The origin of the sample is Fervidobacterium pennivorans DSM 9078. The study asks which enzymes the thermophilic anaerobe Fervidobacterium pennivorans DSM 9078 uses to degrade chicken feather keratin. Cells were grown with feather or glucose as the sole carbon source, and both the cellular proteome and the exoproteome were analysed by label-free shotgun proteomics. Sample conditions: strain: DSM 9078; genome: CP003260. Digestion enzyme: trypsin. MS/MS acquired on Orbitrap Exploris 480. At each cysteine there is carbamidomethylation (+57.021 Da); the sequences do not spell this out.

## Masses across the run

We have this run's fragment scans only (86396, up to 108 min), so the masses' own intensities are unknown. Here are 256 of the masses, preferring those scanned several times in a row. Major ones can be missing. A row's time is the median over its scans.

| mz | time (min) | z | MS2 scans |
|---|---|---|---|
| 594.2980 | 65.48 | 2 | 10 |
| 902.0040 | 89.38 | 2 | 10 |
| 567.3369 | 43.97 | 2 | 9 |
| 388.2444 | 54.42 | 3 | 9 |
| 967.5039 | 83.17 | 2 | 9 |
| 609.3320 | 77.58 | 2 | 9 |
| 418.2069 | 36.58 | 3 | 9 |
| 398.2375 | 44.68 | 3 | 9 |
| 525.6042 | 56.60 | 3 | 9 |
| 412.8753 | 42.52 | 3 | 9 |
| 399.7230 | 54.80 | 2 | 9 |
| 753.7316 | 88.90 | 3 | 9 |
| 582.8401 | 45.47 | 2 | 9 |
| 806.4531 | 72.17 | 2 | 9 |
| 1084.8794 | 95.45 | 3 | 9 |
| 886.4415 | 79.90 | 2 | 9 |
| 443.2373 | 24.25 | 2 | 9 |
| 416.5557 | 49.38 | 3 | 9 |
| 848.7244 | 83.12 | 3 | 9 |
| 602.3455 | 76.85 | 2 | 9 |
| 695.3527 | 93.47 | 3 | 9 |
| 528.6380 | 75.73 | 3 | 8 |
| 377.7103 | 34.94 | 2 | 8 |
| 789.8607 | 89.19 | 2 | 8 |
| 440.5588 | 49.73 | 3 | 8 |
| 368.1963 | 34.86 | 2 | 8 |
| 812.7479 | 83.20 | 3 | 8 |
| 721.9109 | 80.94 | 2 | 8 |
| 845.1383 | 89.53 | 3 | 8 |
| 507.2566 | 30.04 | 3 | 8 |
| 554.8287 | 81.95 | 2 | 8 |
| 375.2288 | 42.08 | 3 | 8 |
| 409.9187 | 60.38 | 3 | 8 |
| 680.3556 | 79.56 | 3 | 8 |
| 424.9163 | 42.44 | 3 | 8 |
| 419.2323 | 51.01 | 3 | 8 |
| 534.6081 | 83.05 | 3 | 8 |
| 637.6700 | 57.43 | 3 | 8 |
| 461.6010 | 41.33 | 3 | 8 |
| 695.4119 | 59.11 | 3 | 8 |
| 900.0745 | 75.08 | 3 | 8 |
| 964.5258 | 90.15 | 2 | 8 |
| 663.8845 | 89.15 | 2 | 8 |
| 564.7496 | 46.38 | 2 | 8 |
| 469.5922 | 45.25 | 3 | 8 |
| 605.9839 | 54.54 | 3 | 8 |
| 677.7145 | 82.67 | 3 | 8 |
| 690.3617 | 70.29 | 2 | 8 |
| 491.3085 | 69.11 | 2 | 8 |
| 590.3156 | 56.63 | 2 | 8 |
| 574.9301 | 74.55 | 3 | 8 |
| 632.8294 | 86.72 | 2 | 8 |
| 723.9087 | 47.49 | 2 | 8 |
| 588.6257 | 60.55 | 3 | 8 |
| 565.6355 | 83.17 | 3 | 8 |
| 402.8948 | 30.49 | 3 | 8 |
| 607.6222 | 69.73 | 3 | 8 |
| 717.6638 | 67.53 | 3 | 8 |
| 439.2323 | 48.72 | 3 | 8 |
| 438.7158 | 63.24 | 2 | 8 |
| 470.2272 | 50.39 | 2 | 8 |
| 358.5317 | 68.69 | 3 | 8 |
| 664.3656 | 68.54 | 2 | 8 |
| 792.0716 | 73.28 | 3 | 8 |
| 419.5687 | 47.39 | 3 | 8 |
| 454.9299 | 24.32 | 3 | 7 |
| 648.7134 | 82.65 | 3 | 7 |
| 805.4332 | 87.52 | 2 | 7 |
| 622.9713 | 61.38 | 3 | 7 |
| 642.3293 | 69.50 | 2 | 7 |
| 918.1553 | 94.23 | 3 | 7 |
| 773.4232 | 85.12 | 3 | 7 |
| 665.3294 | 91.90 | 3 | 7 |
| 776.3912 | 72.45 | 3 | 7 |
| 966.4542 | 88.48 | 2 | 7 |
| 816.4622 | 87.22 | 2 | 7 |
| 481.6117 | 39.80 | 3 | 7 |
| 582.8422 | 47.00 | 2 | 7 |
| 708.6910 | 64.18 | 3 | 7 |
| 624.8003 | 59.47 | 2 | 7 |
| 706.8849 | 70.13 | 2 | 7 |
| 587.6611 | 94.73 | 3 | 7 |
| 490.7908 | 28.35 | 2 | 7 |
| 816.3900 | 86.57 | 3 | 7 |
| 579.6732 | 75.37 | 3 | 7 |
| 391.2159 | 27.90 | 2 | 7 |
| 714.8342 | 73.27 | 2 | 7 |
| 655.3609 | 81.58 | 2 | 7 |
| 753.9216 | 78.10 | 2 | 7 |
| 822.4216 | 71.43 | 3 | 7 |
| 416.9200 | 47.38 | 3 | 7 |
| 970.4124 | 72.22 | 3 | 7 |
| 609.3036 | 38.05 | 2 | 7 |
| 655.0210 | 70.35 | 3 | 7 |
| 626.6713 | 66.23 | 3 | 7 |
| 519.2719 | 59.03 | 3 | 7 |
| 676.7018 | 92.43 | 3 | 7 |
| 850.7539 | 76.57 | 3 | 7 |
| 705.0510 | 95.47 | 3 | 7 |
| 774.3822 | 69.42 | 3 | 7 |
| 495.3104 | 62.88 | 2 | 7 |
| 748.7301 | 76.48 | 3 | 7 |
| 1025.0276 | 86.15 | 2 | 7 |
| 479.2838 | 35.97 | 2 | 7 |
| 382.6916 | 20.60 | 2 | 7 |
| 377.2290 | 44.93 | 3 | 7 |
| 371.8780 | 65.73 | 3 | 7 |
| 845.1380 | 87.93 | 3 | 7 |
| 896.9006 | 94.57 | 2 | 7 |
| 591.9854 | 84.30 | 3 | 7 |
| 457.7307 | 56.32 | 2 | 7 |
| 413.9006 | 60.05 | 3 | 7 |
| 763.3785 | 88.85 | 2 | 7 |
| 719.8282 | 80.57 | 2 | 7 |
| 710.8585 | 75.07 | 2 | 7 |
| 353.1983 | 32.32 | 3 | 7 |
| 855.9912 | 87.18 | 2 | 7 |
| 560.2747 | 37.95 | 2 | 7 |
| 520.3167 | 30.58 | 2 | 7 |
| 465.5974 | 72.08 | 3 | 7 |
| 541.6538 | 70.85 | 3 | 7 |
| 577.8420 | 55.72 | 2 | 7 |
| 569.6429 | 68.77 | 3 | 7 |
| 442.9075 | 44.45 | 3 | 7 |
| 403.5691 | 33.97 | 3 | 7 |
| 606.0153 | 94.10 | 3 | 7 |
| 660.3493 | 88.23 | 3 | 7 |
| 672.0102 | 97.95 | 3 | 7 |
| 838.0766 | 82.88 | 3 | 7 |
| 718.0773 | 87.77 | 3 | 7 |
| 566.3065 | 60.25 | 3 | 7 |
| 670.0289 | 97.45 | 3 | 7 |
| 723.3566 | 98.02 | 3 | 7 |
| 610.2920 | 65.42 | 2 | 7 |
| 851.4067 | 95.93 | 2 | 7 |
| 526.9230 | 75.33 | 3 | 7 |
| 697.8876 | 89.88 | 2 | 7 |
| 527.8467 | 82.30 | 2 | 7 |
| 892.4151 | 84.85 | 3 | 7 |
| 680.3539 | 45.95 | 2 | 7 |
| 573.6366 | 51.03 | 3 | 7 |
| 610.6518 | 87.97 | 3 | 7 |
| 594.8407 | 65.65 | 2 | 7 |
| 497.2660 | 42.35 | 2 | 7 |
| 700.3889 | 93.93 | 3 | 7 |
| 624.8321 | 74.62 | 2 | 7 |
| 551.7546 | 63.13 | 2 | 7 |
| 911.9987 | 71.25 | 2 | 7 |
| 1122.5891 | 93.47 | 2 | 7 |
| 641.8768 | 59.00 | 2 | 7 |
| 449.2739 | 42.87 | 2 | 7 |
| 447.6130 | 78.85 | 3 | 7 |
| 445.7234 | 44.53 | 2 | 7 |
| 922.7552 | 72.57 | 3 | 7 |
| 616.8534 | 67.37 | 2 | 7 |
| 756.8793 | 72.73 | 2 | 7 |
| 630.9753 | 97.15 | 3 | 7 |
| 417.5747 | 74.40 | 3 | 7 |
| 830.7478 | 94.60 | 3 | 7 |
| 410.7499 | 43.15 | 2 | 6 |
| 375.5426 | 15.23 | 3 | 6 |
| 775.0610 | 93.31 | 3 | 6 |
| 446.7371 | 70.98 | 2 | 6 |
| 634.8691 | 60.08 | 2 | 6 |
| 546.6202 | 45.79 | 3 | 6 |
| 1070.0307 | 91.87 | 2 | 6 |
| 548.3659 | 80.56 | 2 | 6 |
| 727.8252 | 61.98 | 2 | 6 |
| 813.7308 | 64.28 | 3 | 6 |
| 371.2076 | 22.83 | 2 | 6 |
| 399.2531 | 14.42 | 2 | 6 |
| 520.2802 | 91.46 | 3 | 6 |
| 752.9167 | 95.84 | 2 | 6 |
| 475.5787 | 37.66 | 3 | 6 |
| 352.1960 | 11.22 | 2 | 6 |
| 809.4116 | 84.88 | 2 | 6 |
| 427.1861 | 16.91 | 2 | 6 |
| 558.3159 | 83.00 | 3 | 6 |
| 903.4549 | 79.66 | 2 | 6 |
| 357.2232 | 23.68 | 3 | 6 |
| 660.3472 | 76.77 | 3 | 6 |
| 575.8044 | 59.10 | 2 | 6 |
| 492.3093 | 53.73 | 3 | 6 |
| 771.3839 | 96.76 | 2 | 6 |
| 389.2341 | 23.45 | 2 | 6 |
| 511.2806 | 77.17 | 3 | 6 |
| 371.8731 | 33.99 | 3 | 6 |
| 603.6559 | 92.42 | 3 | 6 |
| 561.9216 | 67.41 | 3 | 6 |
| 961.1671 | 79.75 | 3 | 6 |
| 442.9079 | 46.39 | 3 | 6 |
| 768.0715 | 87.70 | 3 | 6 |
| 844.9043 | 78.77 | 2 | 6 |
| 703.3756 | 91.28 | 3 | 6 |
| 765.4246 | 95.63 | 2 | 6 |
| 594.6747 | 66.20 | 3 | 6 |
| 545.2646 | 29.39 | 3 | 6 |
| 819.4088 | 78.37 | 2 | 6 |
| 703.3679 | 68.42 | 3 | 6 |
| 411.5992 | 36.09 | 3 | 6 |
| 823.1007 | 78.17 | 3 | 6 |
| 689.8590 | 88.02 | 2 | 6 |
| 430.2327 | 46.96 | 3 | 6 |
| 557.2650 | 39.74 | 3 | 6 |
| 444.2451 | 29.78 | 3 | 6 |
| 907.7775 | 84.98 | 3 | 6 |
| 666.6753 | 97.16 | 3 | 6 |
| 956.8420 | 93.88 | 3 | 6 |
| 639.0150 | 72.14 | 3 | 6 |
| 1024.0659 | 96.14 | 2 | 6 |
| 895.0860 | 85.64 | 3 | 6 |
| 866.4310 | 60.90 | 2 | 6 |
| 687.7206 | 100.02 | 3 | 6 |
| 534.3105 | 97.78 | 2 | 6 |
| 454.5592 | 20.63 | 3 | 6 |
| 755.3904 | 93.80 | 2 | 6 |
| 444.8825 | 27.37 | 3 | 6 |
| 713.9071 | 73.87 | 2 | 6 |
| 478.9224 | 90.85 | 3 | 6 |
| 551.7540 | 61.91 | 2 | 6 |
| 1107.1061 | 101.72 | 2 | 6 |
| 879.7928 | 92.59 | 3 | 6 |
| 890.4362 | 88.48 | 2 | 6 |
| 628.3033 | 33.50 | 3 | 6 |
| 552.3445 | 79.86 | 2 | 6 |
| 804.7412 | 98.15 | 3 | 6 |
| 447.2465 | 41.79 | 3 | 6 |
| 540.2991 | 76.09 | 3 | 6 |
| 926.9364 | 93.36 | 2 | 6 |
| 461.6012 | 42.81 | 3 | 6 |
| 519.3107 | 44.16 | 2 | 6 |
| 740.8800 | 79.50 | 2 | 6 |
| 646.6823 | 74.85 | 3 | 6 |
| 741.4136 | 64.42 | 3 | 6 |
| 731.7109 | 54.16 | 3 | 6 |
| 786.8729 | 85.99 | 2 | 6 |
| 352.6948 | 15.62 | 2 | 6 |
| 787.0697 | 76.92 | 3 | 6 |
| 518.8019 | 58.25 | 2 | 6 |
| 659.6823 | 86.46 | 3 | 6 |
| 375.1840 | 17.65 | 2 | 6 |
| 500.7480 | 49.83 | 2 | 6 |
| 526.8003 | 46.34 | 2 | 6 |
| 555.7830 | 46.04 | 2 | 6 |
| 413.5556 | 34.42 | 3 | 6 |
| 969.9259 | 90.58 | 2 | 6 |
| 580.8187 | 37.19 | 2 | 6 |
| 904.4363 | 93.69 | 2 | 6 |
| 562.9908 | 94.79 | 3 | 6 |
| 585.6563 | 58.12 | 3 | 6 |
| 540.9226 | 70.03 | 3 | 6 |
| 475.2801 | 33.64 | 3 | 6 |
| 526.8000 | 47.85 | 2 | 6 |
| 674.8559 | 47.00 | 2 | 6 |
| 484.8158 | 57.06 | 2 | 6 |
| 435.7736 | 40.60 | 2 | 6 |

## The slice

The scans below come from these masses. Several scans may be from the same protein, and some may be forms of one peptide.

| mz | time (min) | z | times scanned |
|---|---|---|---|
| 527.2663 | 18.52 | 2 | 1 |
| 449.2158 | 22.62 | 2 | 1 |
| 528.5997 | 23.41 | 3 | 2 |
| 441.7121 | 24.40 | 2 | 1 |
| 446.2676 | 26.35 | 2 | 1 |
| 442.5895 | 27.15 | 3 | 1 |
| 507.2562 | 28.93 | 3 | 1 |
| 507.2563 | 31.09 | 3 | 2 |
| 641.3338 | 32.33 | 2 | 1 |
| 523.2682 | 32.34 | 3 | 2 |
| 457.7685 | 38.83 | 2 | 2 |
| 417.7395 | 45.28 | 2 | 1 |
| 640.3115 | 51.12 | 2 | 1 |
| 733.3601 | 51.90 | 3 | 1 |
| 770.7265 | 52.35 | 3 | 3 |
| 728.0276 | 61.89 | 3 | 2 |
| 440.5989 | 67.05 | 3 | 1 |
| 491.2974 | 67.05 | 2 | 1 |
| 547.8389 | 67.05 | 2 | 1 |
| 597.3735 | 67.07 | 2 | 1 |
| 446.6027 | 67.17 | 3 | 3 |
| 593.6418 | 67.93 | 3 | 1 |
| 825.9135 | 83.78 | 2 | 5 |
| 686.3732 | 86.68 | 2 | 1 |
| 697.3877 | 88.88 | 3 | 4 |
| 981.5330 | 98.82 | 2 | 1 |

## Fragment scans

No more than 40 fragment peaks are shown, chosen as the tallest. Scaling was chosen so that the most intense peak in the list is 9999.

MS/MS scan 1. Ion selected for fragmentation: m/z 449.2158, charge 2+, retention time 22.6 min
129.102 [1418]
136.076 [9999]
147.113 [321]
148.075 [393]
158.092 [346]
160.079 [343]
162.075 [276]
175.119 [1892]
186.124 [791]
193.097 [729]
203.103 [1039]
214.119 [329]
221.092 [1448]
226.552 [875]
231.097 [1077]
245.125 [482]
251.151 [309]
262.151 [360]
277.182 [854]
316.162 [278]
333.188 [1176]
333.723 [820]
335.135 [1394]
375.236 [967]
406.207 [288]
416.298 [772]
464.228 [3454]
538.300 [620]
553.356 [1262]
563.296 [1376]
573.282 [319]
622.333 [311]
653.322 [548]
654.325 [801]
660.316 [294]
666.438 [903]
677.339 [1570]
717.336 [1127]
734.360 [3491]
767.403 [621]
Annotated peaks:
Y immonium 136.076
y7 734.360
y4 464.228
y1 175.119
y6 677.339
b2 221.092
b3 335.135
y5 563.296
y3 333.188
y7-NH3 717.336
int. NV-CO 186.124
a2 193.097
y2-NH3 245.125
y2 262.151
y1-NH3 158.092
int. NV 214.119
y6-NH3 660.316
y3-NH3 316.162
Rank 1: YGNVMASR - 99%
From: UDP-glucose 4-epimerase (Ferpe_0104, H9U9S3)

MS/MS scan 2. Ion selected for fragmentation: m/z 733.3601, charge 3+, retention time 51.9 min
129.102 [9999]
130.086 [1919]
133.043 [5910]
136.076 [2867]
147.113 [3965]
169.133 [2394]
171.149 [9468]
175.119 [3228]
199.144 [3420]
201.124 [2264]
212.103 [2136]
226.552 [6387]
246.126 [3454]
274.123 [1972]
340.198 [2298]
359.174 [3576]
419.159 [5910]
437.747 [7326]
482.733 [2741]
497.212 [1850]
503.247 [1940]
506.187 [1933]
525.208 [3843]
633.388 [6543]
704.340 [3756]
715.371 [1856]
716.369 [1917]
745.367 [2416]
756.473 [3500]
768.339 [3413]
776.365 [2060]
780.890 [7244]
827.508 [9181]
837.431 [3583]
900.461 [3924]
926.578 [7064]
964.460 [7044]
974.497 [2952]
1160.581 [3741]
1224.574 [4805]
Annotated peaks:
y1-H2O 129.102
a2 171.149
y9 964.460
C(cam) immonium 133.043
y11 1224.574
y1 147.113
y9-CH4SO 900.461
y7-CH4SO 704.340
y11-CH4SO 1160.581
b3 359.174
b2 199.144
y7 768.339
b9 974.497
Y immonium 136.076
y9^2 482.733
y1-NH3 130.086
Rank 1: VVCLSTDKAPYPVNAM[Oxidation]GMTK - 75%; alternatively VVCLSTDKAPYPVNAMGM[Oxidation]TK - 15%
Localization is not certain.
From: UDP-glucose 4-epimerase (Ferpe_0104, H9U9S3)

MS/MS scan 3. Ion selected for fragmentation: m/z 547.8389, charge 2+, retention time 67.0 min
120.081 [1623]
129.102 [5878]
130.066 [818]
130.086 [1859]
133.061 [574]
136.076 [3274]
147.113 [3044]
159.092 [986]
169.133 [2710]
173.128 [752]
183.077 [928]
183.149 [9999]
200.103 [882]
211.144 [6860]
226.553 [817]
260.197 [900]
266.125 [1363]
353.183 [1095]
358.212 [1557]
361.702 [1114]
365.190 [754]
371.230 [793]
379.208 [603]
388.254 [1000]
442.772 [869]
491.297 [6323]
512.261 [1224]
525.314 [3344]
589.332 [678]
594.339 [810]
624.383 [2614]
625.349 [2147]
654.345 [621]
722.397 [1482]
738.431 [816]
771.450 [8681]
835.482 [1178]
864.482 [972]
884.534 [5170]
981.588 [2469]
Annotated peaks:
a2 183.149
y6 771.450
b2 211.144
y8^2 491.297
y1-H2O 129.102
y7 884.534
y4 525.314
y1 147.113
y5 624.383
y8 981.588
y1-NH3 130.086
F immonium 120.081
int. PLF 358.212
int. PLFVHQ 722.397
int. HQ 266.125
int. FVHQ 512.261
b7 835.482
y3 388.254
y2 260.197
y7^2 442.772
int. PLFVH 594.339
y3-NH3 371.230
int. VHQ 365.190
int. HQI 379.208
Rank 1: IPLFVHQIK - 99%
From: UDP-glucose 4-epimerase (Ferpe_0104, H9U9S3)

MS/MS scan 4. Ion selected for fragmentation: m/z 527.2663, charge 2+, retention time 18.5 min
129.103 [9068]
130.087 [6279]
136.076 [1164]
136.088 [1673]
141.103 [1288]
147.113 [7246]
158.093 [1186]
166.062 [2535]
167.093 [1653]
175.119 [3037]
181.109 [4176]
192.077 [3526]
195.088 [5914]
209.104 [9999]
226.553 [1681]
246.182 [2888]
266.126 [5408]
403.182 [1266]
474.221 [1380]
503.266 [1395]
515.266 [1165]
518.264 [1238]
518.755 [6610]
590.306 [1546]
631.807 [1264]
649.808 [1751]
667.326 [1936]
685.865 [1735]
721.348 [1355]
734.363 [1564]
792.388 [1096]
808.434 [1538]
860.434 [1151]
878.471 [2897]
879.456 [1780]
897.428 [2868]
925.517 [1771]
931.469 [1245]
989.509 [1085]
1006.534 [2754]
Annotated peaks:
prec-NH3^2 518.755
y1 175.119
y8 897.428
y7 734.363
b5 590.306
b6 721.348
prec-H2O^2 518.264
y1-NH3 158.093
Y immonium 136.076
b7 792.388
Rank 1: RYGNVMASR - 95%
From: UDP-glucose 4-epimerase (Ferpe_0104, H9U9S3)

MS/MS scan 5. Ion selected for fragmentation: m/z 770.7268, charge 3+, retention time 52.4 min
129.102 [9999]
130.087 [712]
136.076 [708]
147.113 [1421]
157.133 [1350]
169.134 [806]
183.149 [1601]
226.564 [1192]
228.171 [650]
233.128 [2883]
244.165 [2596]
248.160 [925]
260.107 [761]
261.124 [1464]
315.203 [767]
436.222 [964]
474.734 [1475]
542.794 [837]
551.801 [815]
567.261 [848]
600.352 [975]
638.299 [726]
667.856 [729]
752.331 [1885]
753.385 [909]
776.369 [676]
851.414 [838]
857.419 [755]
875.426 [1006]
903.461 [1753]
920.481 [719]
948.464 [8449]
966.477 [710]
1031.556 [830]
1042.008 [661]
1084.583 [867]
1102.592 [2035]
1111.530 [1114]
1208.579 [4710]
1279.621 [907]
Annotated peaks:
y1-H2O 129.102
y9 948.464
y11 1208.579
int. PY-CO 233.128
b10 1102.592
b8 903.461
y9^2 474.734
int. PY 261.124
y1 147.113
y10 1111.530
b5 600.352
y4 436.222
y2 248.160
y12 1279.621
b10-H2O 1084.583
y5 567.261
y8 851.414
b10-H2O^2 542.794
b9 1031.556
b10^2 551.801
int. VC 260.107
y6 638.299
y1-NH3 130.087
b18^2 966.477
Y immonium 136.076
y19^2 1042.008
b2 228.171
Rank 1: KVVCLSTDKAPYPVNAMGMTK - 99%
From: UDP-glucose 4-epimerase (Ferpe_0104, H9U9S3)

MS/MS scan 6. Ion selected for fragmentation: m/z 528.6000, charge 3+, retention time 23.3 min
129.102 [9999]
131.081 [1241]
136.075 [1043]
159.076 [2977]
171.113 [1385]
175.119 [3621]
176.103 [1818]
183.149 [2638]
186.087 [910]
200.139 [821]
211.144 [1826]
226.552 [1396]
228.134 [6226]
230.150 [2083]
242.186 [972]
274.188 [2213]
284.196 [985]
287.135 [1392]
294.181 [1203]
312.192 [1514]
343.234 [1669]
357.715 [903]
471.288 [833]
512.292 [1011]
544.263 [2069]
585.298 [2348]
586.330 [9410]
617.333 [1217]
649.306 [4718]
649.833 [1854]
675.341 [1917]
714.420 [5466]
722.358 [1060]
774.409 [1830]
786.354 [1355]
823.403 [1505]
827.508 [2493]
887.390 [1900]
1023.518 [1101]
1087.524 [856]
Annotated peaks:
y1 175.119
b2 159.076
y5-CH4SO 585.298
y9^2 544.263
int. PLT 312.192
y7-CH4SO 823.403
b3 287.135
y6 786.354
a2 131.081
int. PLT-H2O 294.181
y9-CH4SO 1023.518
y6-CH4SO 722.358
y9 1087.524
Rank 1: TGQPLTVTHPEM[Oxidation]TR - 99%
From: UDP-glucose 4-epimerase (Ferpe_0104, H9U9S3)

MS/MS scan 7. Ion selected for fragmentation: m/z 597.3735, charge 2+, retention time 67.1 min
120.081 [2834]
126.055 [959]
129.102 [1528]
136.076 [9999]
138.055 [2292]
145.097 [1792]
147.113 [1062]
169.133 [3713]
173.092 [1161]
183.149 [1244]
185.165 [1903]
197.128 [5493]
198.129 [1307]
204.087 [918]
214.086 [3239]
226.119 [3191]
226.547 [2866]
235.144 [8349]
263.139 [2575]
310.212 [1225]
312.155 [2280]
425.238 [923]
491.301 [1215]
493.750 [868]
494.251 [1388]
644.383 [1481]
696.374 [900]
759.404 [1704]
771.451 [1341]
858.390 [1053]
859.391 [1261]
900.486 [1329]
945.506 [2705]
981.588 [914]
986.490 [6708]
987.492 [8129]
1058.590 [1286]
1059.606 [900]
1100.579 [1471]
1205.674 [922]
Relative to scan 3, this peptide measures about 99.07 Da heavier. The peaks in common include that scan's y1, y6, y8 and y8^2. Moved by the same mass: scan 3's b2 to 310.212 (b3 here).
Annotated peaks:
F immonium 120.081
a2 185.165
y1-H2O 129.102
y6 771.451
b3 310.212
y8^2 491.301
y1 147.113
y8 981.588
Rank 1: VIPLFVHQIK - 60%
From: UDP-glucose 4-epimerase (Ferpe_0104, H9U9S3), if the peptide is right

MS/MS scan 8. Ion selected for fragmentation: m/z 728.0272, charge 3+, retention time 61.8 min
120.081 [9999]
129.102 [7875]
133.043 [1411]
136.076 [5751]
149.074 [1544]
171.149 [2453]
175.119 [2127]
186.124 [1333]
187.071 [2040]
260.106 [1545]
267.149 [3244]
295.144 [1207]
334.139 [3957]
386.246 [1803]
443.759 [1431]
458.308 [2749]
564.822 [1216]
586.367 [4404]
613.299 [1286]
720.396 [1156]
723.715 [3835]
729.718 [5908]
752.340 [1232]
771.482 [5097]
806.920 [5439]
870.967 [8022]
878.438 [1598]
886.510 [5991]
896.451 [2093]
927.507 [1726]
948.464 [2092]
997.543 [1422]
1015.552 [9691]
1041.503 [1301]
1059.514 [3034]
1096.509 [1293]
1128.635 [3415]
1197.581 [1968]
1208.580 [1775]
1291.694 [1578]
Annotated peaks:
y1-H2O 129.102
Y immonium 136.076
a2 171.149
y9 948.464
y11 1208.580
C(cam) immonium 133.043
y7 752.340
Rank 1: VVCLSTDKAPYPVNAMGMTK - 60%
From: UDP-glucose 4-epimerase (Ferpe_0104, H9U9S3), if the peptide is right

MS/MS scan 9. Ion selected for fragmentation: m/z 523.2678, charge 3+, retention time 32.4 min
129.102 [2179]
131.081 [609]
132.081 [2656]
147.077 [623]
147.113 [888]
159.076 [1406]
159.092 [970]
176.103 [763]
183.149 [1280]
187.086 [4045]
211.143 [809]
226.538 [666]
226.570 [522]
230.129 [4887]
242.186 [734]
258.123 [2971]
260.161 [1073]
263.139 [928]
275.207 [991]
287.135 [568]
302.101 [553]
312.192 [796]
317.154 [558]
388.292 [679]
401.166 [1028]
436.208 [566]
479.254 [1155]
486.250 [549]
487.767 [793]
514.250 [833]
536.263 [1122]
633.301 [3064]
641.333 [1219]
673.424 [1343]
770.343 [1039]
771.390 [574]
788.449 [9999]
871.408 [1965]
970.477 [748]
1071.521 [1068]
Against scan 6, the neutral mass is about 16.00 Da lighter. Recurring here: that scan's b2 and b3. Shifted by that mass, divided by the ion's charge: that scan's y9 to 1071.521, y9^2 to 536.263.
Annotated peaks:
y5 633.301
y7 871.408
b2 159.076
y11^2 641.333
y9^2 536.263
y9 1071.521
int. PLT 312.192
y8 970.477
a2 131.081
b3 287.135
y7^2 436.208
y5^2 317.154
Rank 1: TGQPLTVTHPEMTR - 90%
From: UDP-glucose 4-epimerase (Ferpe_0104, H9U9S3)

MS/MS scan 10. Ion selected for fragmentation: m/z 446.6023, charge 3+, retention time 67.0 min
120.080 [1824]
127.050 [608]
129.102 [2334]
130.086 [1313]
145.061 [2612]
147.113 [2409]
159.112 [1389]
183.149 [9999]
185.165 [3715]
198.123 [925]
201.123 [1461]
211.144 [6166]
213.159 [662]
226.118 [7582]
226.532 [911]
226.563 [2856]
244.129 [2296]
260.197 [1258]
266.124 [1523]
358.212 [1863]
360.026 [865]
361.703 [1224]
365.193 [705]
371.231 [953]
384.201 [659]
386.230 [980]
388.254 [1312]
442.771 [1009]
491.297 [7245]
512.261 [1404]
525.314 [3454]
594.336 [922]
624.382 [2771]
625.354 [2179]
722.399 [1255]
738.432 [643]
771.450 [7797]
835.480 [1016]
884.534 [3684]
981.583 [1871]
Against scan 3, the neutral mass is about 243.12 Da heavier. Recurring here: scan 3's y3, y4, y5, y6, y7, y7^2, y8 and y8^2.
Annotated peaks:
int. IP-CO 183.149
y6 771.450
b3-H2O 226.118
y8^2 491.297
int. IP 211.144
int. VI-CO 185.165
y7 884.534
y4 525.314
y5 624.382
b2 145.061
y1 147.113
y1-H2O 129.102
b3 244.129
y8 981.583
int. PLF 358.212
F immonium 120.080
int. HQ 266.124
int. FVHQ 512.261
y1-NH3 130.086
y3 388.254
y2 260.197
int. PLFVHQ 722.399
y7^2 442.771
y6^2 386.230
y3-NH3 371.231
int. PLFVH 594.336
int. VHQ 365.193
int. VI 213.159
int. FVH 384.201
b2-H2O 127.050
Rank 1: GSVIPLFVHQIK - 99%
From: UDP-glucose 4-epimerase (Ferpe_0104, H9U9S3)

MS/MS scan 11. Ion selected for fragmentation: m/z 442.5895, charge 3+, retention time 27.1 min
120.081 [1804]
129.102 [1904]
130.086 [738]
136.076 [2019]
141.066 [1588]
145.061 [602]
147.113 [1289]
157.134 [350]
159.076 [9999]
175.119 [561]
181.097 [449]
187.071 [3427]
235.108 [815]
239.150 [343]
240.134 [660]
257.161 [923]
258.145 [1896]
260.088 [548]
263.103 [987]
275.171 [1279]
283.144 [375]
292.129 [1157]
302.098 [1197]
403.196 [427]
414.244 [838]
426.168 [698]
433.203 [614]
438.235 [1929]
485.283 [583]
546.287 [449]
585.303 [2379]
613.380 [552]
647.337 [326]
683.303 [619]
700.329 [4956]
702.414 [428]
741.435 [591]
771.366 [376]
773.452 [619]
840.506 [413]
Annotated peaks:
y4 414.244
b2 145.061
y7 741.435
y5 485.283
y1 175.119
y6 613.380
b3 260.088
y8 840.506
Rank 1: SGDILVQKAPAAR - 90%
From: UDP-glucose 4-epimerase (Ferpe_0104, H9U9S3)

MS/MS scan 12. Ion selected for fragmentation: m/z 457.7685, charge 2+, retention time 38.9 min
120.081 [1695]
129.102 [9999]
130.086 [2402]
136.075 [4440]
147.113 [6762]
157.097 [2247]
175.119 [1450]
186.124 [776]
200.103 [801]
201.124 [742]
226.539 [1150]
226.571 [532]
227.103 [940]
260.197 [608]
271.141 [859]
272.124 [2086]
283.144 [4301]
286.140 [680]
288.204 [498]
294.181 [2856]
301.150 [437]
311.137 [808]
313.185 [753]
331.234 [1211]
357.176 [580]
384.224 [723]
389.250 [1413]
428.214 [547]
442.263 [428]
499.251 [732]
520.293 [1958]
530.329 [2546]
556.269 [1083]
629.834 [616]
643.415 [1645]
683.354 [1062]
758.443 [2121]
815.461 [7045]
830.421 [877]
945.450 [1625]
Annotated peaks:
a2 129.102
y8 815.461
y1 147.113
y5 530.329
y1-NH3 130.086
b2 157.097
y7 758.443
b3 272.124
y6 643.415
y3 331.234
int. AQA 271.141
int. AQ 200.103
int. LAQ 313.185
int. LAQA 384.224
int. GDL 286.140
y2 260.197
int. GDLA 357.176
int. DLAQ 428.214
y4-NH3 442.263
Rank 1: VGDLAQAIK - 99%
From: UDP-glucose 4-epimerase (Ferpe_0104, H9U9S3)
Probably mixed in: LKGKDFYMTLR (3+, m/z 457.92): y1 175.119, y2 288.204, y3 389.250, y4 520.293, y5 683.354, y6 830.421, y7 945.450

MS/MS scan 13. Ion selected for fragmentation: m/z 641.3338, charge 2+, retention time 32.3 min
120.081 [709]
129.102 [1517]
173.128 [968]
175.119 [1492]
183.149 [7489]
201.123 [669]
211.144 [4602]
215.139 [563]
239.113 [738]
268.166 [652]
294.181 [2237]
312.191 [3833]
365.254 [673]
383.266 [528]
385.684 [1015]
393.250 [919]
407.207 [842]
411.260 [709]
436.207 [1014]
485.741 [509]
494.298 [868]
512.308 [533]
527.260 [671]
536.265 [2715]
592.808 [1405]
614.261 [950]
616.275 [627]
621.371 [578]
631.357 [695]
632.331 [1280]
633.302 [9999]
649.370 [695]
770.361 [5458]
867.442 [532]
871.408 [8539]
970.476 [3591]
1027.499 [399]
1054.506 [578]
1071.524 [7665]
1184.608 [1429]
Against scan 9, the neutral mass is about 286.13 Da lighter. Shared peaks include scan 9's y5, y7, y7^2, y8, y9 and y9^2.
Annotated peaks:
y5 633.302
y7 871.408
y9 1071.524
a2 183.149
y6 770.361
b2 211.144
b3 312.191
y8 970.476
y9^2 536.265
b3-H2O 294.181
y1 175.119
y10 1184.608
y10^2 592.808
prec-H2O^2 632.331
y6^2 385.684
y7^2 436.207
int. TV-CO 173.128
b4-H2O 393.250
b5-H2O 494.298
y3 407.207
int. TH 239.113
b4 411.260
b6-H2O 631.357
b6 649.370
y9-H2O^2 527.260
int. TV 201.123
y5-NH3 616.275
y9-NH3 1054.506
a6 621.371
int. LT 215.139
b5 512.308
a4 383.266
y8^2 485.741
Rank 1: PLTVTHPEMTR - 99%
From: UDP-glucose 4-epimerase (Ferpe_0104, H9U9S3)

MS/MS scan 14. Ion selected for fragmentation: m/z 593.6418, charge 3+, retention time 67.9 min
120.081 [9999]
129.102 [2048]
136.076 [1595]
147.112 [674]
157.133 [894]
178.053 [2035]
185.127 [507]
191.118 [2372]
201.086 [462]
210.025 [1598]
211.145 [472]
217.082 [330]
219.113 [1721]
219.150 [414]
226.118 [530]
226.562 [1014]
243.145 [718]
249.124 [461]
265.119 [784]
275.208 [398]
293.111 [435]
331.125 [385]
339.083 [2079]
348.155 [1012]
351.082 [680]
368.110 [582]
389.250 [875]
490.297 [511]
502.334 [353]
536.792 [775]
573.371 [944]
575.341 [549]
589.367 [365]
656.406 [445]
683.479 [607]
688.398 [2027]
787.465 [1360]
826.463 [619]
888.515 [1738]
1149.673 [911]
Annotated peaks:
b2-H2O^2 120.081
y1-H2O 129.102
y1 147.112
y6 656.406
Rank 1: KQVPSCEFFPLEAVK - 35%
From: UDP-glucose 4-epimerase (Ferpe_0104, H9U9S3), if the peptide is right

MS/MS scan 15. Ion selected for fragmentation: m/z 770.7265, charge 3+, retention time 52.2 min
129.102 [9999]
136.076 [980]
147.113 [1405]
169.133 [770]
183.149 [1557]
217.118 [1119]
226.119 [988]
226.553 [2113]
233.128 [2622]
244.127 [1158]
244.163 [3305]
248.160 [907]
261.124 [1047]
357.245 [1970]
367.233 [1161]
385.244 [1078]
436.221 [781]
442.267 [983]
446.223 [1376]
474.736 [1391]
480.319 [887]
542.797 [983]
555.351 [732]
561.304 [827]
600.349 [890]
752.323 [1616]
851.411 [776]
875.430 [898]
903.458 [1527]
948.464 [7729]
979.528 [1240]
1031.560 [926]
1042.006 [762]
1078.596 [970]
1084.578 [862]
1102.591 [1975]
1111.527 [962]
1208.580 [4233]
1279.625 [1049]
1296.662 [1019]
The same precursor as scan 5 and at about the same time. Recurring here: scan 5's y4, y8, y9, y9^2, y10, y11, y12 and y19^2.
Annotated peaks:
y1-H2O 129.102
y9 948.464
y11 1208.580
int. PY-CO 233.128
b10 1102.591
b8 903.458
y1 147.113
y9^2 474.736
int. DK 244.127
y12 1279.625
int. PY 261.124
b10-H2O^2 542.797
Y immonium 136.076
y10 1111.527
b9 1031.560
y2 248.160
b5 600.349
b10-H2O 1084.578
y4 436.221
y8 851.411
y19^2 1042.006
Rank 1: KVVCLSTDKAPYPVNAMGMTK - 99%
From: UDP-glucose 4-epimerase (Ferpe_0104, H9U9S3)

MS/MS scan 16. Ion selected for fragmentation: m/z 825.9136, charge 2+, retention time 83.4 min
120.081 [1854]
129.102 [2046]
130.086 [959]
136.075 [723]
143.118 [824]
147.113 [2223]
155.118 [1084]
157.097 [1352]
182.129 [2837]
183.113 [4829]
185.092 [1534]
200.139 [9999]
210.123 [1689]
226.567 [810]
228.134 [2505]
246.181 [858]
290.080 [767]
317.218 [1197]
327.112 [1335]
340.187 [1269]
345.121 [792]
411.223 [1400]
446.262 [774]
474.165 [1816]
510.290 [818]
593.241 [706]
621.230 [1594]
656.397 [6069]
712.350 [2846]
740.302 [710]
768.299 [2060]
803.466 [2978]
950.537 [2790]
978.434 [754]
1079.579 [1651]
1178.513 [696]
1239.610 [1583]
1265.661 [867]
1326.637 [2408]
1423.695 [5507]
Annotated peaks:
a2 200.139
y6 656.397
y12 1423.695
y7 803.466
y12^2 712.350
y8 950.537
b2 228.134
y11 1326.637
y1 147.113
int. PSCEFF 768.299
y1-H2O 129.102
F immonium 120.081
int. PSCE 474.165
b2-H2O 210.123
y9 1079.579
int. PSCEF 621.230
y10 1239.610
int. PS 185.092
int. PLEA 411.223
int. PS-CO 157.097
int. PSC-H2O 327.112
int. PLE 340.187
y3 317.218
y1-NH3 130.086
y2 246.181
int. PLEAV 510.290
int. PSC 345.121
y4 446.262
int. CE 290.080
Rank 1: QVPSCEFFPLEAVK - 99%
From: UDP-glucose 4-epimerase (Ferpe_0104, H9U9S3)

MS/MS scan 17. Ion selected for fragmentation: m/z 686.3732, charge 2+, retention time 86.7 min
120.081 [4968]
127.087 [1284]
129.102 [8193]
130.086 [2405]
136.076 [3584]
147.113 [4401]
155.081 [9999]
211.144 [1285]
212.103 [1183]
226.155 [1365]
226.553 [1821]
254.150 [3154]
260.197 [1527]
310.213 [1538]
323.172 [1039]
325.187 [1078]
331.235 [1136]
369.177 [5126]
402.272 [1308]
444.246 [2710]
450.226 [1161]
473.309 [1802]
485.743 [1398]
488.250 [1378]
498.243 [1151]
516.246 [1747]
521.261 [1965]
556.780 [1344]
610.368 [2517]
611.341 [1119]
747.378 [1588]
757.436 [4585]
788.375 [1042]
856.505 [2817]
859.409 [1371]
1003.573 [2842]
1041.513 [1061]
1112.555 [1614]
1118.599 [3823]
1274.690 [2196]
Annotated peaks:
b2 155.081
y1-H2O 129.102
b4 369.177
F immonium 120.081
y7 757.436
y1 147.113
y10 1118.599
b3 254.150
y9 1003.573
y8 856.505
y6 610.368
y1-NH3 130.086
y12 1274.690
b10^2 521.261
y5 473.309
b5 516.246
b11 1112.555
y2 260.197
b9^2 485.743
a5 488.250
a3 226.155
b11^2 556.780
y4 402.272
a2 127.087
b8^2 450.226
y3 331.235
b10 1041.513
Rank 1: PGVDFVFHAAALK - 99%
From: UDP-glucose 4-epimerase (Ferpe_0104, H9U9S3)

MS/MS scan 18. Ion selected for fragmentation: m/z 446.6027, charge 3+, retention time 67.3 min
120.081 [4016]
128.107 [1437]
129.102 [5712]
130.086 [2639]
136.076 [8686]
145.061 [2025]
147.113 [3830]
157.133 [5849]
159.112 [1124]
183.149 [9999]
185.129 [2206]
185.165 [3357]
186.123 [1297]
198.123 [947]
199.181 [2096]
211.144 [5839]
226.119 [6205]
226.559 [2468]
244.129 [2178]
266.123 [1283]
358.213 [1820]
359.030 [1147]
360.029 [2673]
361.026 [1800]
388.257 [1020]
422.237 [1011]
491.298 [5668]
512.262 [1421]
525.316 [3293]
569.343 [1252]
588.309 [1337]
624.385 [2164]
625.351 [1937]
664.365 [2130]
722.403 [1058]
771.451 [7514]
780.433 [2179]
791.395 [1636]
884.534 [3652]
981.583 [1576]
Same precursor as scan 10 and at about the same time. The peaks in common include scan 10's y1, y3, y4, y5, y6, y7, y8 and y8^2.
Annotated peaks:
y6 771.451
b3-H2O 226.119
y1-H2O 129.102
y8^2 491.298
F immonium 120.081
y1 147.113
y7 884.534
y4 525.316
y1-NH3 130.086
b3 244.129
y5 624.385
b2 145.061
int. PLF 358.213
y8 981.583
int. FVHQ 512.262
int. PLFVHQ 722.403
y3 388.257
Rank 1: GSVIPLFVHQIK - 99%
From: UDP-glucose 4-epimerase (Ferpe_0104, H9U9S3)

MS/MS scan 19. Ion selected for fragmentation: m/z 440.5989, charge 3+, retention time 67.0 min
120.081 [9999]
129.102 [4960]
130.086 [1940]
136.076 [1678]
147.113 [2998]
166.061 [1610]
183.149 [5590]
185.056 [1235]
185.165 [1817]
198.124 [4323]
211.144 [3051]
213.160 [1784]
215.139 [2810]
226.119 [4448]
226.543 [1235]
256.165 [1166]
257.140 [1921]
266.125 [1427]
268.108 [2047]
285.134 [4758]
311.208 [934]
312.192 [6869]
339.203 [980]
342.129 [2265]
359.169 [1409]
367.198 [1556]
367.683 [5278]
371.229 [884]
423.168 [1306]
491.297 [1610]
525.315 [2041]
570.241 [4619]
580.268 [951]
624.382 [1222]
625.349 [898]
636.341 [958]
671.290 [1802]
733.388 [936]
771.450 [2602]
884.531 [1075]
Relative to scan 10, this peptide measures about 18.01 Da lighter. Shared peaks include that scan's y1, y4, y5, y6, y7 and y8^2. Moved by the same mass: scan 10's b3 to 226.119.
Annotated peaks:
F immonium 120.081
y1-H2O 129.102
b3 226.119
a3 198.124
y1 147.113
y6 771.450
y4 525.315
y1-NH3 130.086
y8^2 491.297
y5 624.382
y7 884.531
b4 339.203
a4 311.208
y3-NH3 371.229
Rank 1: GS[Dehydrated]VIPLFVHQIK - 85%
From: UDP-glucose 4-epimerase (Ferpe_0104, H9U9S3)

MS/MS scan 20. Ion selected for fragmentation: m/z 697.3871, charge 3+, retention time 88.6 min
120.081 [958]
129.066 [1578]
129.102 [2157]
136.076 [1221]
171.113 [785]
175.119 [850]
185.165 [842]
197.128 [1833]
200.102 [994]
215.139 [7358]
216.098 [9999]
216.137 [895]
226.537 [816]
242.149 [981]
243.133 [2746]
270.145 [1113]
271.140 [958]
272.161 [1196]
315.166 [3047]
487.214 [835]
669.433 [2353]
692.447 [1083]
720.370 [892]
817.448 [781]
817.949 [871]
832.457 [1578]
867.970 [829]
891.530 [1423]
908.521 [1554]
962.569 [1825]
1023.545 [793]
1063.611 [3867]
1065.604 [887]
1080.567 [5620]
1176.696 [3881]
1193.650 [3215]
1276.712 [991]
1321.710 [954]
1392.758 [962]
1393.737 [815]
Annotated peaks:
b2 216.098
y11 1176.696
y10 1063.611
b3 315.166
y1-H2O 129.102
y9 962.569
y8 891.530
int. IGT 272.161
F immonium 120.081
Rank 1: TNVIGTDNVLTAAIEFGVKK - 90%
From: UDP-glucose 4-epimerase (Ferpe_0104, H9U9S3)

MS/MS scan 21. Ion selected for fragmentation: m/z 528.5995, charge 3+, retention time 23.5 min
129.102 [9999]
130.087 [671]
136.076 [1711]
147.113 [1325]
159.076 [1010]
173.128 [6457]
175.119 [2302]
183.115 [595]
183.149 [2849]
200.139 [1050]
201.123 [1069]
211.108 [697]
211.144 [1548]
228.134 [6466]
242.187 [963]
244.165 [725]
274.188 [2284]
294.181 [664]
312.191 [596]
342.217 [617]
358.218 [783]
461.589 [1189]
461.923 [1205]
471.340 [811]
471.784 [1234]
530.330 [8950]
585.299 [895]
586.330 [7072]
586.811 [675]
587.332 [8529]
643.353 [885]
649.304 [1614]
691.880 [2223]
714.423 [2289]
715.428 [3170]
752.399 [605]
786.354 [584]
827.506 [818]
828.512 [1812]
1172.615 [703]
Same precursor as scan 6 and at about the same time. Shared peaks include scan 6's b2, y1 and y6.
Annotated peaks:
y1 175.119
y5 649.304
b2 159.076
y5-CH4SO 585.299
y6 786.354
Rank 1: TGQPLTVTHPEM[Oxidation]TR - 90%
From: UDP-glucose 4-epimerase (Ferpe_0104, H9U9S3)

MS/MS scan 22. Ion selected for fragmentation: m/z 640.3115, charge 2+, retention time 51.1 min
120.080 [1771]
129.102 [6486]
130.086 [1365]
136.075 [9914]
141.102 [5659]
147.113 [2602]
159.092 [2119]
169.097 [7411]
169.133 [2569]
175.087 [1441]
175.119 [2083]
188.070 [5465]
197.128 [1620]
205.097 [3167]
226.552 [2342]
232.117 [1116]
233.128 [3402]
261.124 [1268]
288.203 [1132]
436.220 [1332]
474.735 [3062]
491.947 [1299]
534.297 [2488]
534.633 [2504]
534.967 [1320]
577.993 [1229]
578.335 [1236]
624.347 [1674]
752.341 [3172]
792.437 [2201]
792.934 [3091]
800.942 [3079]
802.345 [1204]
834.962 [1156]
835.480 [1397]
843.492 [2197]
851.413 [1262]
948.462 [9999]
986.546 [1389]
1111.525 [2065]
Compared with scan 15, the neutral mass is about 1030.55 Da lighter. The peaks in common include that scan's y1, y4, y8, y9, y9^2 and y10.
Annotated peaks:
y9 948.462
Y immonium 136.075
b2 169.097
y1-H2O 129.102
a2 141.102
int. PY-CO 233.128
y7 752.341
y9^2 474.735
y1 147.113
int. PV-CO 169.133
y10 1111.525
int. PV 197.128
y1-NH3 130.086
y4 436.220
int. PY 261.124
y8 851.413
Rank 1: APYPVNAMGMTK - 99%
From: UDP-glucose 4-epimerase (Ferpe_0104, H9U9S3)

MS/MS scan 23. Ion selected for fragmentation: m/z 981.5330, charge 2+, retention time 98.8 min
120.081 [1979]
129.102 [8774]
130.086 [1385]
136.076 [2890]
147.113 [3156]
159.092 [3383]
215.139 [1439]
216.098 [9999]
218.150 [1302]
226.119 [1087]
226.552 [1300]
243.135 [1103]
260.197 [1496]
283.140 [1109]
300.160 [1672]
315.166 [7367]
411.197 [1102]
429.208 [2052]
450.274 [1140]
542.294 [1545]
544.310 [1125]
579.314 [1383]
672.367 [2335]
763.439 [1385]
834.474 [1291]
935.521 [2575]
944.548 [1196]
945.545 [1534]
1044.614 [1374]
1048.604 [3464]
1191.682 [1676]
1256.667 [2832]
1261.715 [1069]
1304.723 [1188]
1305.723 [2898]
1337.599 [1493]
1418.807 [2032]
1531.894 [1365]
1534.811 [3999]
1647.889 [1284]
Against scan 20, this peptide measures about 128.09 Da lighter. Recurring here: that scan's b2 and b3. Shifted by that mass: that scan's y8 to 763.439 (y7 here), y9 to 834.474 (y8 here), y10 to 935.521 (y9 here), y11 to 1048.604 (y10 here).
Annotated peaks:
b2 216.098
y1-H2O 129.102
b3 315.166
y15 1534.811
y10 1048.604
y1 147.113
y9 935.521
F immonium 120.081
int. LT 215.139
y1-NH3 130.086
y7 763.439
y5 579.314
y8 834.474
y16 1647.889
y4 450.274
int. IE 243.135
y12 1261.715
Rank 1: TNVIGTDNVLTAAIEFGVK - 99%
From: UDP-glucose 4-epimerase (Ferpe_0104, H9U9S3)

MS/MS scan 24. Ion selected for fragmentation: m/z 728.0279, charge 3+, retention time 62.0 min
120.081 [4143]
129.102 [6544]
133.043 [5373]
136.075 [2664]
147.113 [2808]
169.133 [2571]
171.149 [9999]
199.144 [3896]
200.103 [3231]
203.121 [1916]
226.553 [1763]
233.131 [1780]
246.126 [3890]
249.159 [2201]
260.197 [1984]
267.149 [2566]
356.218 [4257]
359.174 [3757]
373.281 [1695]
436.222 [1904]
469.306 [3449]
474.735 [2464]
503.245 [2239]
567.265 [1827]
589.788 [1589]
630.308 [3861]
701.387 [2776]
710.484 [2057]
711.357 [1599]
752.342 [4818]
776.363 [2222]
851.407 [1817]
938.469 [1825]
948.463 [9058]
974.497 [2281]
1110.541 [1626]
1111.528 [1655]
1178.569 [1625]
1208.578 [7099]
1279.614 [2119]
Compared with scan 15, the neutral mass is about 128.10 Da lighter. Shared peaks include that scan's y1, y4, y8, y9, y9^2, y10, y11 and y12. Shifted by that mass: scan 15's b10 to 974.497 (b9 here).
Annotated peaks:
a2 171.149
y9 948.463
y11 1208.578
y1-H2O 129.102
C(cam) immonium 133.043
y7 752.342
b2 199.144
b3 359.174
y1 147.113
Y immonium 136.075
y9^2 474.735
b9 974.497
y12 1279.614
y4 436.222
y5 567.265
y8 851.407
y10 1111.528
Rank 1: VVCLSTDKAPYPVNAMGMTK - 99%
From: UDP-glucose 4-epimerase (Ferpe_0104, H9U9S3)

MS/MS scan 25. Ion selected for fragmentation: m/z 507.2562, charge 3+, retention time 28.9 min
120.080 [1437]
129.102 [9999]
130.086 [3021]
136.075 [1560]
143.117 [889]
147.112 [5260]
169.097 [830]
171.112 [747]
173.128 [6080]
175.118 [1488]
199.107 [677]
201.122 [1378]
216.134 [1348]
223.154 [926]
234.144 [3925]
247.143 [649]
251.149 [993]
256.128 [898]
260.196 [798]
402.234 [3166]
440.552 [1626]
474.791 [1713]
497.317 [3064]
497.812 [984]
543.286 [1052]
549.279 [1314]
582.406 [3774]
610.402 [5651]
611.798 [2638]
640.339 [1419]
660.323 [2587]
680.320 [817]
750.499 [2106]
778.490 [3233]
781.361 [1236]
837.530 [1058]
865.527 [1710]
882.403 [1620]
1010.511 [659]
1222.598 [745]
Annotated peaks:
a2 173.128
y10^2 611.798
y11^2 660.323
y11^3 440.552
y1 175.118
b2 201.122
y4 549.279
y6 781.361
y5 680.320
y10 1222.598
y8 1010.511
Rank 1: TVPPDKTTMCITR - 99%
From: UDP-glucose 4-epimerase (Ferpe_0104, H9U9S3)
Probably mixed in: RIINIPASK (2+, m/z 506.32): y1 147.112, y2 234.144, y4 402.234, b4 497.317, b5 610.402, b7 778.490, b8 865.527

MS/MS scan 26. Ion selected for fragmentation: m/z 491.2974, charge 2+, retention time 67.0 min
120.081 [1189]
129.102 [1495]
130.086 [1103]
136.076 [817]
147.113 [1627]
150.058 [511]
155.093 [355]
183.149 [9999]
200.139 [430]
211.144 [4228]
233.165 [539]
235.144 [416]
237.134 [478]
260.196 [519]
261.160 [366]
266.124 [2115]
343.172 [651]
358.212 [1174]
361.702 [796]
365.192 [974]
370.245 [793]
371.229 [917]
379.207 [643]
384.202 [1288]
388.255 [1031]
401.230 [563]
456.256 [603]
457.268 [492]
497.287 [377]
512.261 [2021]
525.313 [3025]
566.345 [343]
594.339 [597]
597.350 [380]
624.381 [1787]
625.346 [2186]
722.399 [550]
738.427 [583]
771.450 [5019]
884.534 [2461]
Against scan 3, this peptide measures about 113.08 Da lighter. Recurring here: scan 3's y1, y2, y3, y4, y5, y6 and y7. Moved by the same mass: scan 3's b7 to 722.399 (b6 here).
Annotated peaks:
a2 183.149
y6 771.450
b2 211.144
y4 525.313
y7 884.534
int. HQ 266.124
int. FVHQ 512.261
y5 624.381
y1 147.113
y1-H2O 129.102
int. FVH 384.202
F immonium 120.081
b3 358.212
y1-NH3 130.086
y3 388.255
int. VHQ 365.192
y3-NH3 371.229
b6^2 361.702
y3-H2O 370.245
int. HQI 379.207
b5 594.339
b6 722.399
int. LF-CO 233.165
y2 260.196
int. VH 237.134
int. LFVH 497.287
int. LF 261.160
a5 566.345
Rank 1: PLFVHQIK - 99%
From: UDP-glucose 4-epimerase (Ferpe_0104, H9U9S3)

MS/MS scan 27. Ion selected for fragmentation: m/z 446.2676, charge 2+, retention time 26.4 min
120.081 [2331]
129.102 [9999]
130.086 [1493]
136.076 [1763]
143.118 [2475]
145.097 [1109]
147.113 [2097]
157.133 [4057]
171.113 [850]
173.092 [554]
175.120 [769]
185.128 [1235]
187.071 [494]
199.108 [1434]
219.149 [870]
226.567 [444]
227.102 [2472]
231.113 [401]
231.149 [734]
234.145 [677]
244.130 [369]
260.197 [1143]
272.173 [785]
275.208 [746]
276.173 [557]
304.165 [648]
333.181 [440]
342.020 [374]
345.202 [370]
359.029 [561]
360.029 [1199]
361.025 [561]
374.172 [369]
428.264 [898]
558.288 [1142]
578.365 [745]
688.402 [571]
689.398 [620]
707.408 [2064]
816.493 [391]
Annotated peaks:
y1-H2O 129.102
a2 157.133
F immonium 120.081
y1 147.113
y6 707.408
y1-NH3 130.086
b2 185.128
y2 275.208
y5 578.365
int. FGV 304.165
y6-H2O 689.398
y6-H2O^2 345.202
Rank 1: AIEFGVKK - 99%
From: UDP-glucose 4-epimerase (Ferpe_0104, H9U9S3)

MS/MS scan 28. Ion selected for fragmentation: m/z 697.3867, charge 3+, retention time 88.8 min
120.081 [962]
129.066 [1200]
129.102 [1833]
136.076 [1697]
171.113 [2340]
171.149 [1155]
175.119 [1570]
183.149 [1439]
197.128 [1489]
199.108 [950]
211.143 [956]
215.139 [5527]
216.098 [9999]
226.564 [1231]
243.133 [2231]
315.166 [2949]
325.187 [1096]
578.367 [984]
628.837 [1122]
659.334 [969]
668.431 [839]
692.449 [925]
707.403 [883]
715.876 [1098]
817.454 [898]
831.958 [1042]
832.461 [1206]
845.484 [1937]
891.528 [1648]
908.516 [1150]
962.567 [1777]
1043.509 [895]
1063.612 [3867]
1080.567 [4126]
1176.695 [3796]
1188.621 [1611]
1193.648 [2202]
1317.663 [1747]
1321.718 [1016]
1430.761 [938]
Same precursor as scan 20 and at about the same time. Recurring here: that scan's b2, b3, y8, y9, y10 and y11.
Annotated peaks:
b2 216.098
y10 1063.612
y11 1176.695
b3 315.166
y1-H2O 129.102
y9 962.567
y8 891.528
y16^2 isotope 832.461
y16^2 831.958
y5 578.367
F immonium 120.081
y6 707.403
Rank 1: TNVIGTDNVLTAAIEFGVKK - 90%
From: UDP-glucose 4-epimerase (Ferpe_0104, H9U9S3)

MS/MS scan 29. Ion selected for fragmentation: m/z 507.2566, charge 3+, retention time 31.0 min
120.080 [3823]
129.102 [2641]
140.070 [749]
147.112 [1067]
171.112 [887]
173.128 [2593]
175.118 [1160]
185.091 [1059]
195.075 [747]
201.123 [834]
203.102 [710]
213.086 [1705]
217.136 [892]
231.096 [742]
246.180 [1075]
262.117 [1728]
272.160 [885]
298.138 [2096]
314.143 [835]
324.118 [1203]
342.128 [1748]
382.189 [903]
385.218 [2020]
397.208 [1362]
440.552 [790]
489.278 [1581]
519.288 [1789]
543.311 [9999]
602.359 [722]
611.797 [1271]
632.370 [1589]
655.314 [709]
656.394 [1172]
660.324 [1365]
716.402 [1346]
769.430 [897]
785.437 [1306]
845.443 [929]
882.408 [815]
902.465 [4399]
Same precursor as scan 25, but 2 min later. Recurring here: scan 25's b2, y1, y10^2, y11^2 and y11^3.
Annotated peaks:
a2 173.128
y11^2 660.324
y10^2 611.797
y1 175.118
b2 201.123
y7 882.408
y11^3 440.552
Rank 1: TVPPDKTTMCITR - 90%
From: UDP-glucose 4-epimerase (Ferpe_0104, H9U9S3)

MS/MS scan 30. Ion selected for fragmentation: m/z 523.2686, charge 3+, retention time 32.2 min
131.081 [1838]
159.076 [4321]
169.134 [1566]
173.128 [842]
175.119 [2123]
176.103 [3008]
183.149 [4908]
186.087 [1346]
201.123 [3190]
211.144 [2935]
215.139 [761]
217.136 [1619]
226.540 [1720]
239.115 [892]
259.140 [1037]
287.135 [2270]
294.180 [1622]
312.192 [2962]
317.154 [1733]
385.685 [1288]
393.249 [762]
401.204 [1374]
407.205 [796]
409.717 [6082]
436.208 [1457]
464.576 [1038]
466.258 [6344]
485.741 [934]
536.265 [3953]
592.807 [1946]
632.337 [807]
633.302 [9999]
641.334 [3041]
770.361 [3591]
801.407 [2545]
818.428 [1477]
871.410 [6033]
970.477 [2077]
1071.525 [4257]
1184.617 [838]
Same precursor as scan 9 and at about the same time. The peaks in common include that scan's y5, y5^2, y7, y7^2, y8, y9, y9^2 and y11^2.
Annotated peaks:
y5 633.302
y7 871.410
int. PL-CO 183.149
b2 159.076
y9 1071.525
y9^2 536.265
y6 770.361
int. TV 201.123
y11^2 641.334
int. PLT 312.192
int. PL 211.144
b3 287.135
y1 175.119
y8 970.477
y10^2 592.807
a2 131.081
y5^2 317.154
int. PLT-H2O 294.180
y7^2 436.208
int. GQ 186.087
y6^2 385.685
a3 259.140
y8^2 485.741
int. TH 239.115
int. TV-CO 173.128
y10 1184.617
y3 407.205
int. LT 215.139
Rank 1: TGQPLTVTHPEMTR - 99%
From: UDP-glucose 4-epimerase (Ferpe_0104, H9U9S3)

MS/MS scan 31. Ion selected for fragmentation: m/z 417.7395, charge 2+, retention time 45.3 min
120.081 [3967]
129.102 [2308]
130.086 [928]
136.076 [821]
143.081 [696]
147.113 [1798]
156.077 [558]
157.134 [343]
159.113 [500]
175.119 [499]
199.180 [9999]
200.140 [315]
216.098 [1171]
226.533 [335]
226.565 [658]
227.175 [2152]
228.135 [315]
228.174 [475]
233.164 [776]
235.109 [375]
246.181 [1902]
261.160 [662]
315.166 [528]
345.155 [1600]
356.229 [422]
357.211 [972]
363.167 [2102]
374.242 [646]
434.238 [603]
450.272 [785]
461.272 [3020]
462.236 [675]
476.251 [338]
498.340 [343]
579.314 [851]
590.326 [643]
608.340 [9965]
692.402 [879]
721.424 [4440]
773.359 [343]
Compared with scan 23, the neutral mass is about 1127.59 Da lighter. The peaks in common include that scan's y1, y4 and y5.
Annotated peaks:
F immonium 120.081
y1-H2O 129.102
y2 246.181
y1 147.113
y1-NH3 130.086
y6 692.402
y5 579.314
y4 450.272
b2 143.081
a3 228.174
Rank 1: AAIEFGVK - 99%
From: UDP-glucose 4-epimerase (Ferpe_0104, H9U9S3)

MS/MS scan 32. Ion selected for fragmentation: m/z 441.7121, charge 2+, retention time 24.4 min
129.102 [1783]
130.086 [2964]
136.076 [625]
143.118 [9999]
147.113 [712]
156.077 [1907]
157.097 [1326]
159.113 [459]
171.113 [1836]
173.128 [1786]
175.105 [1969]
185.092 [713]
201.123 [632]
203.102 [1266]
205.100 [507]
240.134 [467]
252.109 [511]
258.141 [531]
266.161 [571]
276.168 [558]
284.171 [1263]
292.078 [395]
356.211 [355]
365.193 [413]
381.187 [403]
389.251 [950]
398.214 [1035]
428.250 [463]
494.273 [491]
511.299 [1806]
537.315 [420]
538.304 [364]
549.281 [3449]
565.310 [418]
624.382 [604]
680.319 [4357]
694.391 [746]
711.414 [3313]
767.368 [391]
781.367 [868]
Compared with scan 25, the neutral mass is about 637.34 Da lighter. Recurring here: scan 25's y4, y5 and y6.
Annotated peaks:
y5 680.319
y4 549.281
a2 175.105
b2 203.102
y3 389.251
y6 781.367
b2-H2O 185.092
y2 276.168
Rank 1: TTMCITR - 99%
From: UDP-glucose 4-epimerase (Ferpe_0104, H9U9S3)

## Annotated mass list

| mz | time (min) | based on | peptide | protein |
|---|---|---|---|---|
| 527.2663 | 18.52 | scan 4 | RYGNVMASR | UDP-glucose 4-epimerase (H9U9S3) |
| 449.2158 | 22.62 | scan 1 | YGNVMASR | UDP-glucose 4-epimerase (H9U9S3) |
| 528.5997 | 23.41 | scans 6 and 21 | TGQPLTVTHPEM[Oxidation]TR | UDP-glucose 4-epimerase (H9U9S3) |
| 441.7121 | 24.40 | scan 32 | TTMCITR | UDP-glucose 4-epimerase (H9U9S3) |
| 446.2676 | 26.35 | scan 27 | AIEFGVKK | UDP-glucose 4-epimerase (H9U9S3) |
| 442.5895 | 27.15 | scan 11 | SGDILVQKAPAAR | UDP-glucose 4-epimerase (H9U9S3) |
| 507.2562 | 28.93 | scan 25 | TVPPDKTTMCITR | UDP-glucose 4-epimerase (H9U9S3) |
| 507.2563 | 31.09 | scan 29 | TVPPDKTTMCITR | UDP-glucose 4-epimerase (H9U9S3) |
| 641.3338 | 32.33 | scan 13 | PLTVTHPEMTR | UDP-glucose 4-epimerase (H9U9S3) |
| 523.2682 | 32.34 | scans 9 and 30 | TGQPLTVTHPEMTR | UDP-glucose 4-epimerase (H9U9S3) |
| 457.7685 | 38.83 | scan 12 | VGDLAQAIK | UDP-glucose 4-epimerase (H9U9S3) |
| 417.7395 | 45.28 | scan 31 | AAIEFGVK | UDP-glucose 4-epimerase (H9U9S3) |
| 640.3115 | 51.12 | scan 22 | APYPVNAMGMTK | UDP-glucose 4-epimerase (H9U9S3) |
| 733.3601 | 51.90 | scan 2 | VVCLSTDKAPYPVNAM[Oxidation]GMTK (site uncertain) | UDP-glucose 4-epimerase (H9U9S3) |
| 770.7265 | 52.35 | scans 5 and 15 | KVVCLSTDKAPYPVNAMGMTK | UDP-glucose 4-epimerase (H9U9S3) |
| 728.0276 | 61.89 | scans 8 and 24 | VVCLSTDKAPYPVNAMGMTK | UDP-glucose 4-epimerase (H9U9S3) |
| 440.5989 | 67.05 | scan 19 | GS[Dehydrated]VIPLFVHQIK | UDP-glucose 4-epimerase (H9U9S3) |
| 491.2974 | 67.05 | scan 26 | PLFVHQIK | UDP-glucose 4-epimerase (H9U9S3) |
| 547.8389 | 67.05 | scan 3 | IPLFVHQIK | UDP-glucose 4-epimerase (H9U9S3) |
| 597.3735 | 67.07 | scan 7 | VIPLFVHQIK (uncertain) | UDP-glucose 4-epimerase (H9U9S3), if the peptide is right |
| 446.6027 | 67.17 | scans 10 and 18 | GSVIPLFVHQIK | UDP-glucose 4-epimerase (H9U9S3) |
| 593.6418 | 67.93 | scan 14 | KQVPSCEFFPLEAVK (only a guess) | UDP-glucose 4-epimerase (H9U9S3), if the peptide is right |
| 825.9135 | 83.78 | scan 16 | QVPSCEFFPLEAVK | UDP-glucose 4-epimerase (H9U9S3) |
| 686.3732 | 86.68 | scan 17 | PGVDFVFHAAALK | UDP-glucose 4-epimerase (H9U9S3) |
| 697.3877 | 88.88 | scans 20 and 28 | TNVIGTDNVLTAAIEFGVKK | UDP-glucose 4-epimerase (H9U9S3) |
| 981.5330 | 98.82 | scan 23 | TNVIGTDNVLTAAIEFGVK | UDP-glucose 4-epimerase (H9U9S3) |

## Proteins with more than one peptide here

- Scans 1, 2, 3, 4, 5, 6, 9, 10, 11, 12, 13, 15, 16, 17, 18, 19, 20, 21, 22, 23, 24, 25, 26, 27, 28, 29, 30, 31 and 32: 20 peptides of UDP-glucose 4-epimerase (Ferpe_0104, H9U9S3). These scans cover residues 74-140, 153-199 and 220-241 of its 353 residues. Scans 7, 8 and 14 may belong here too.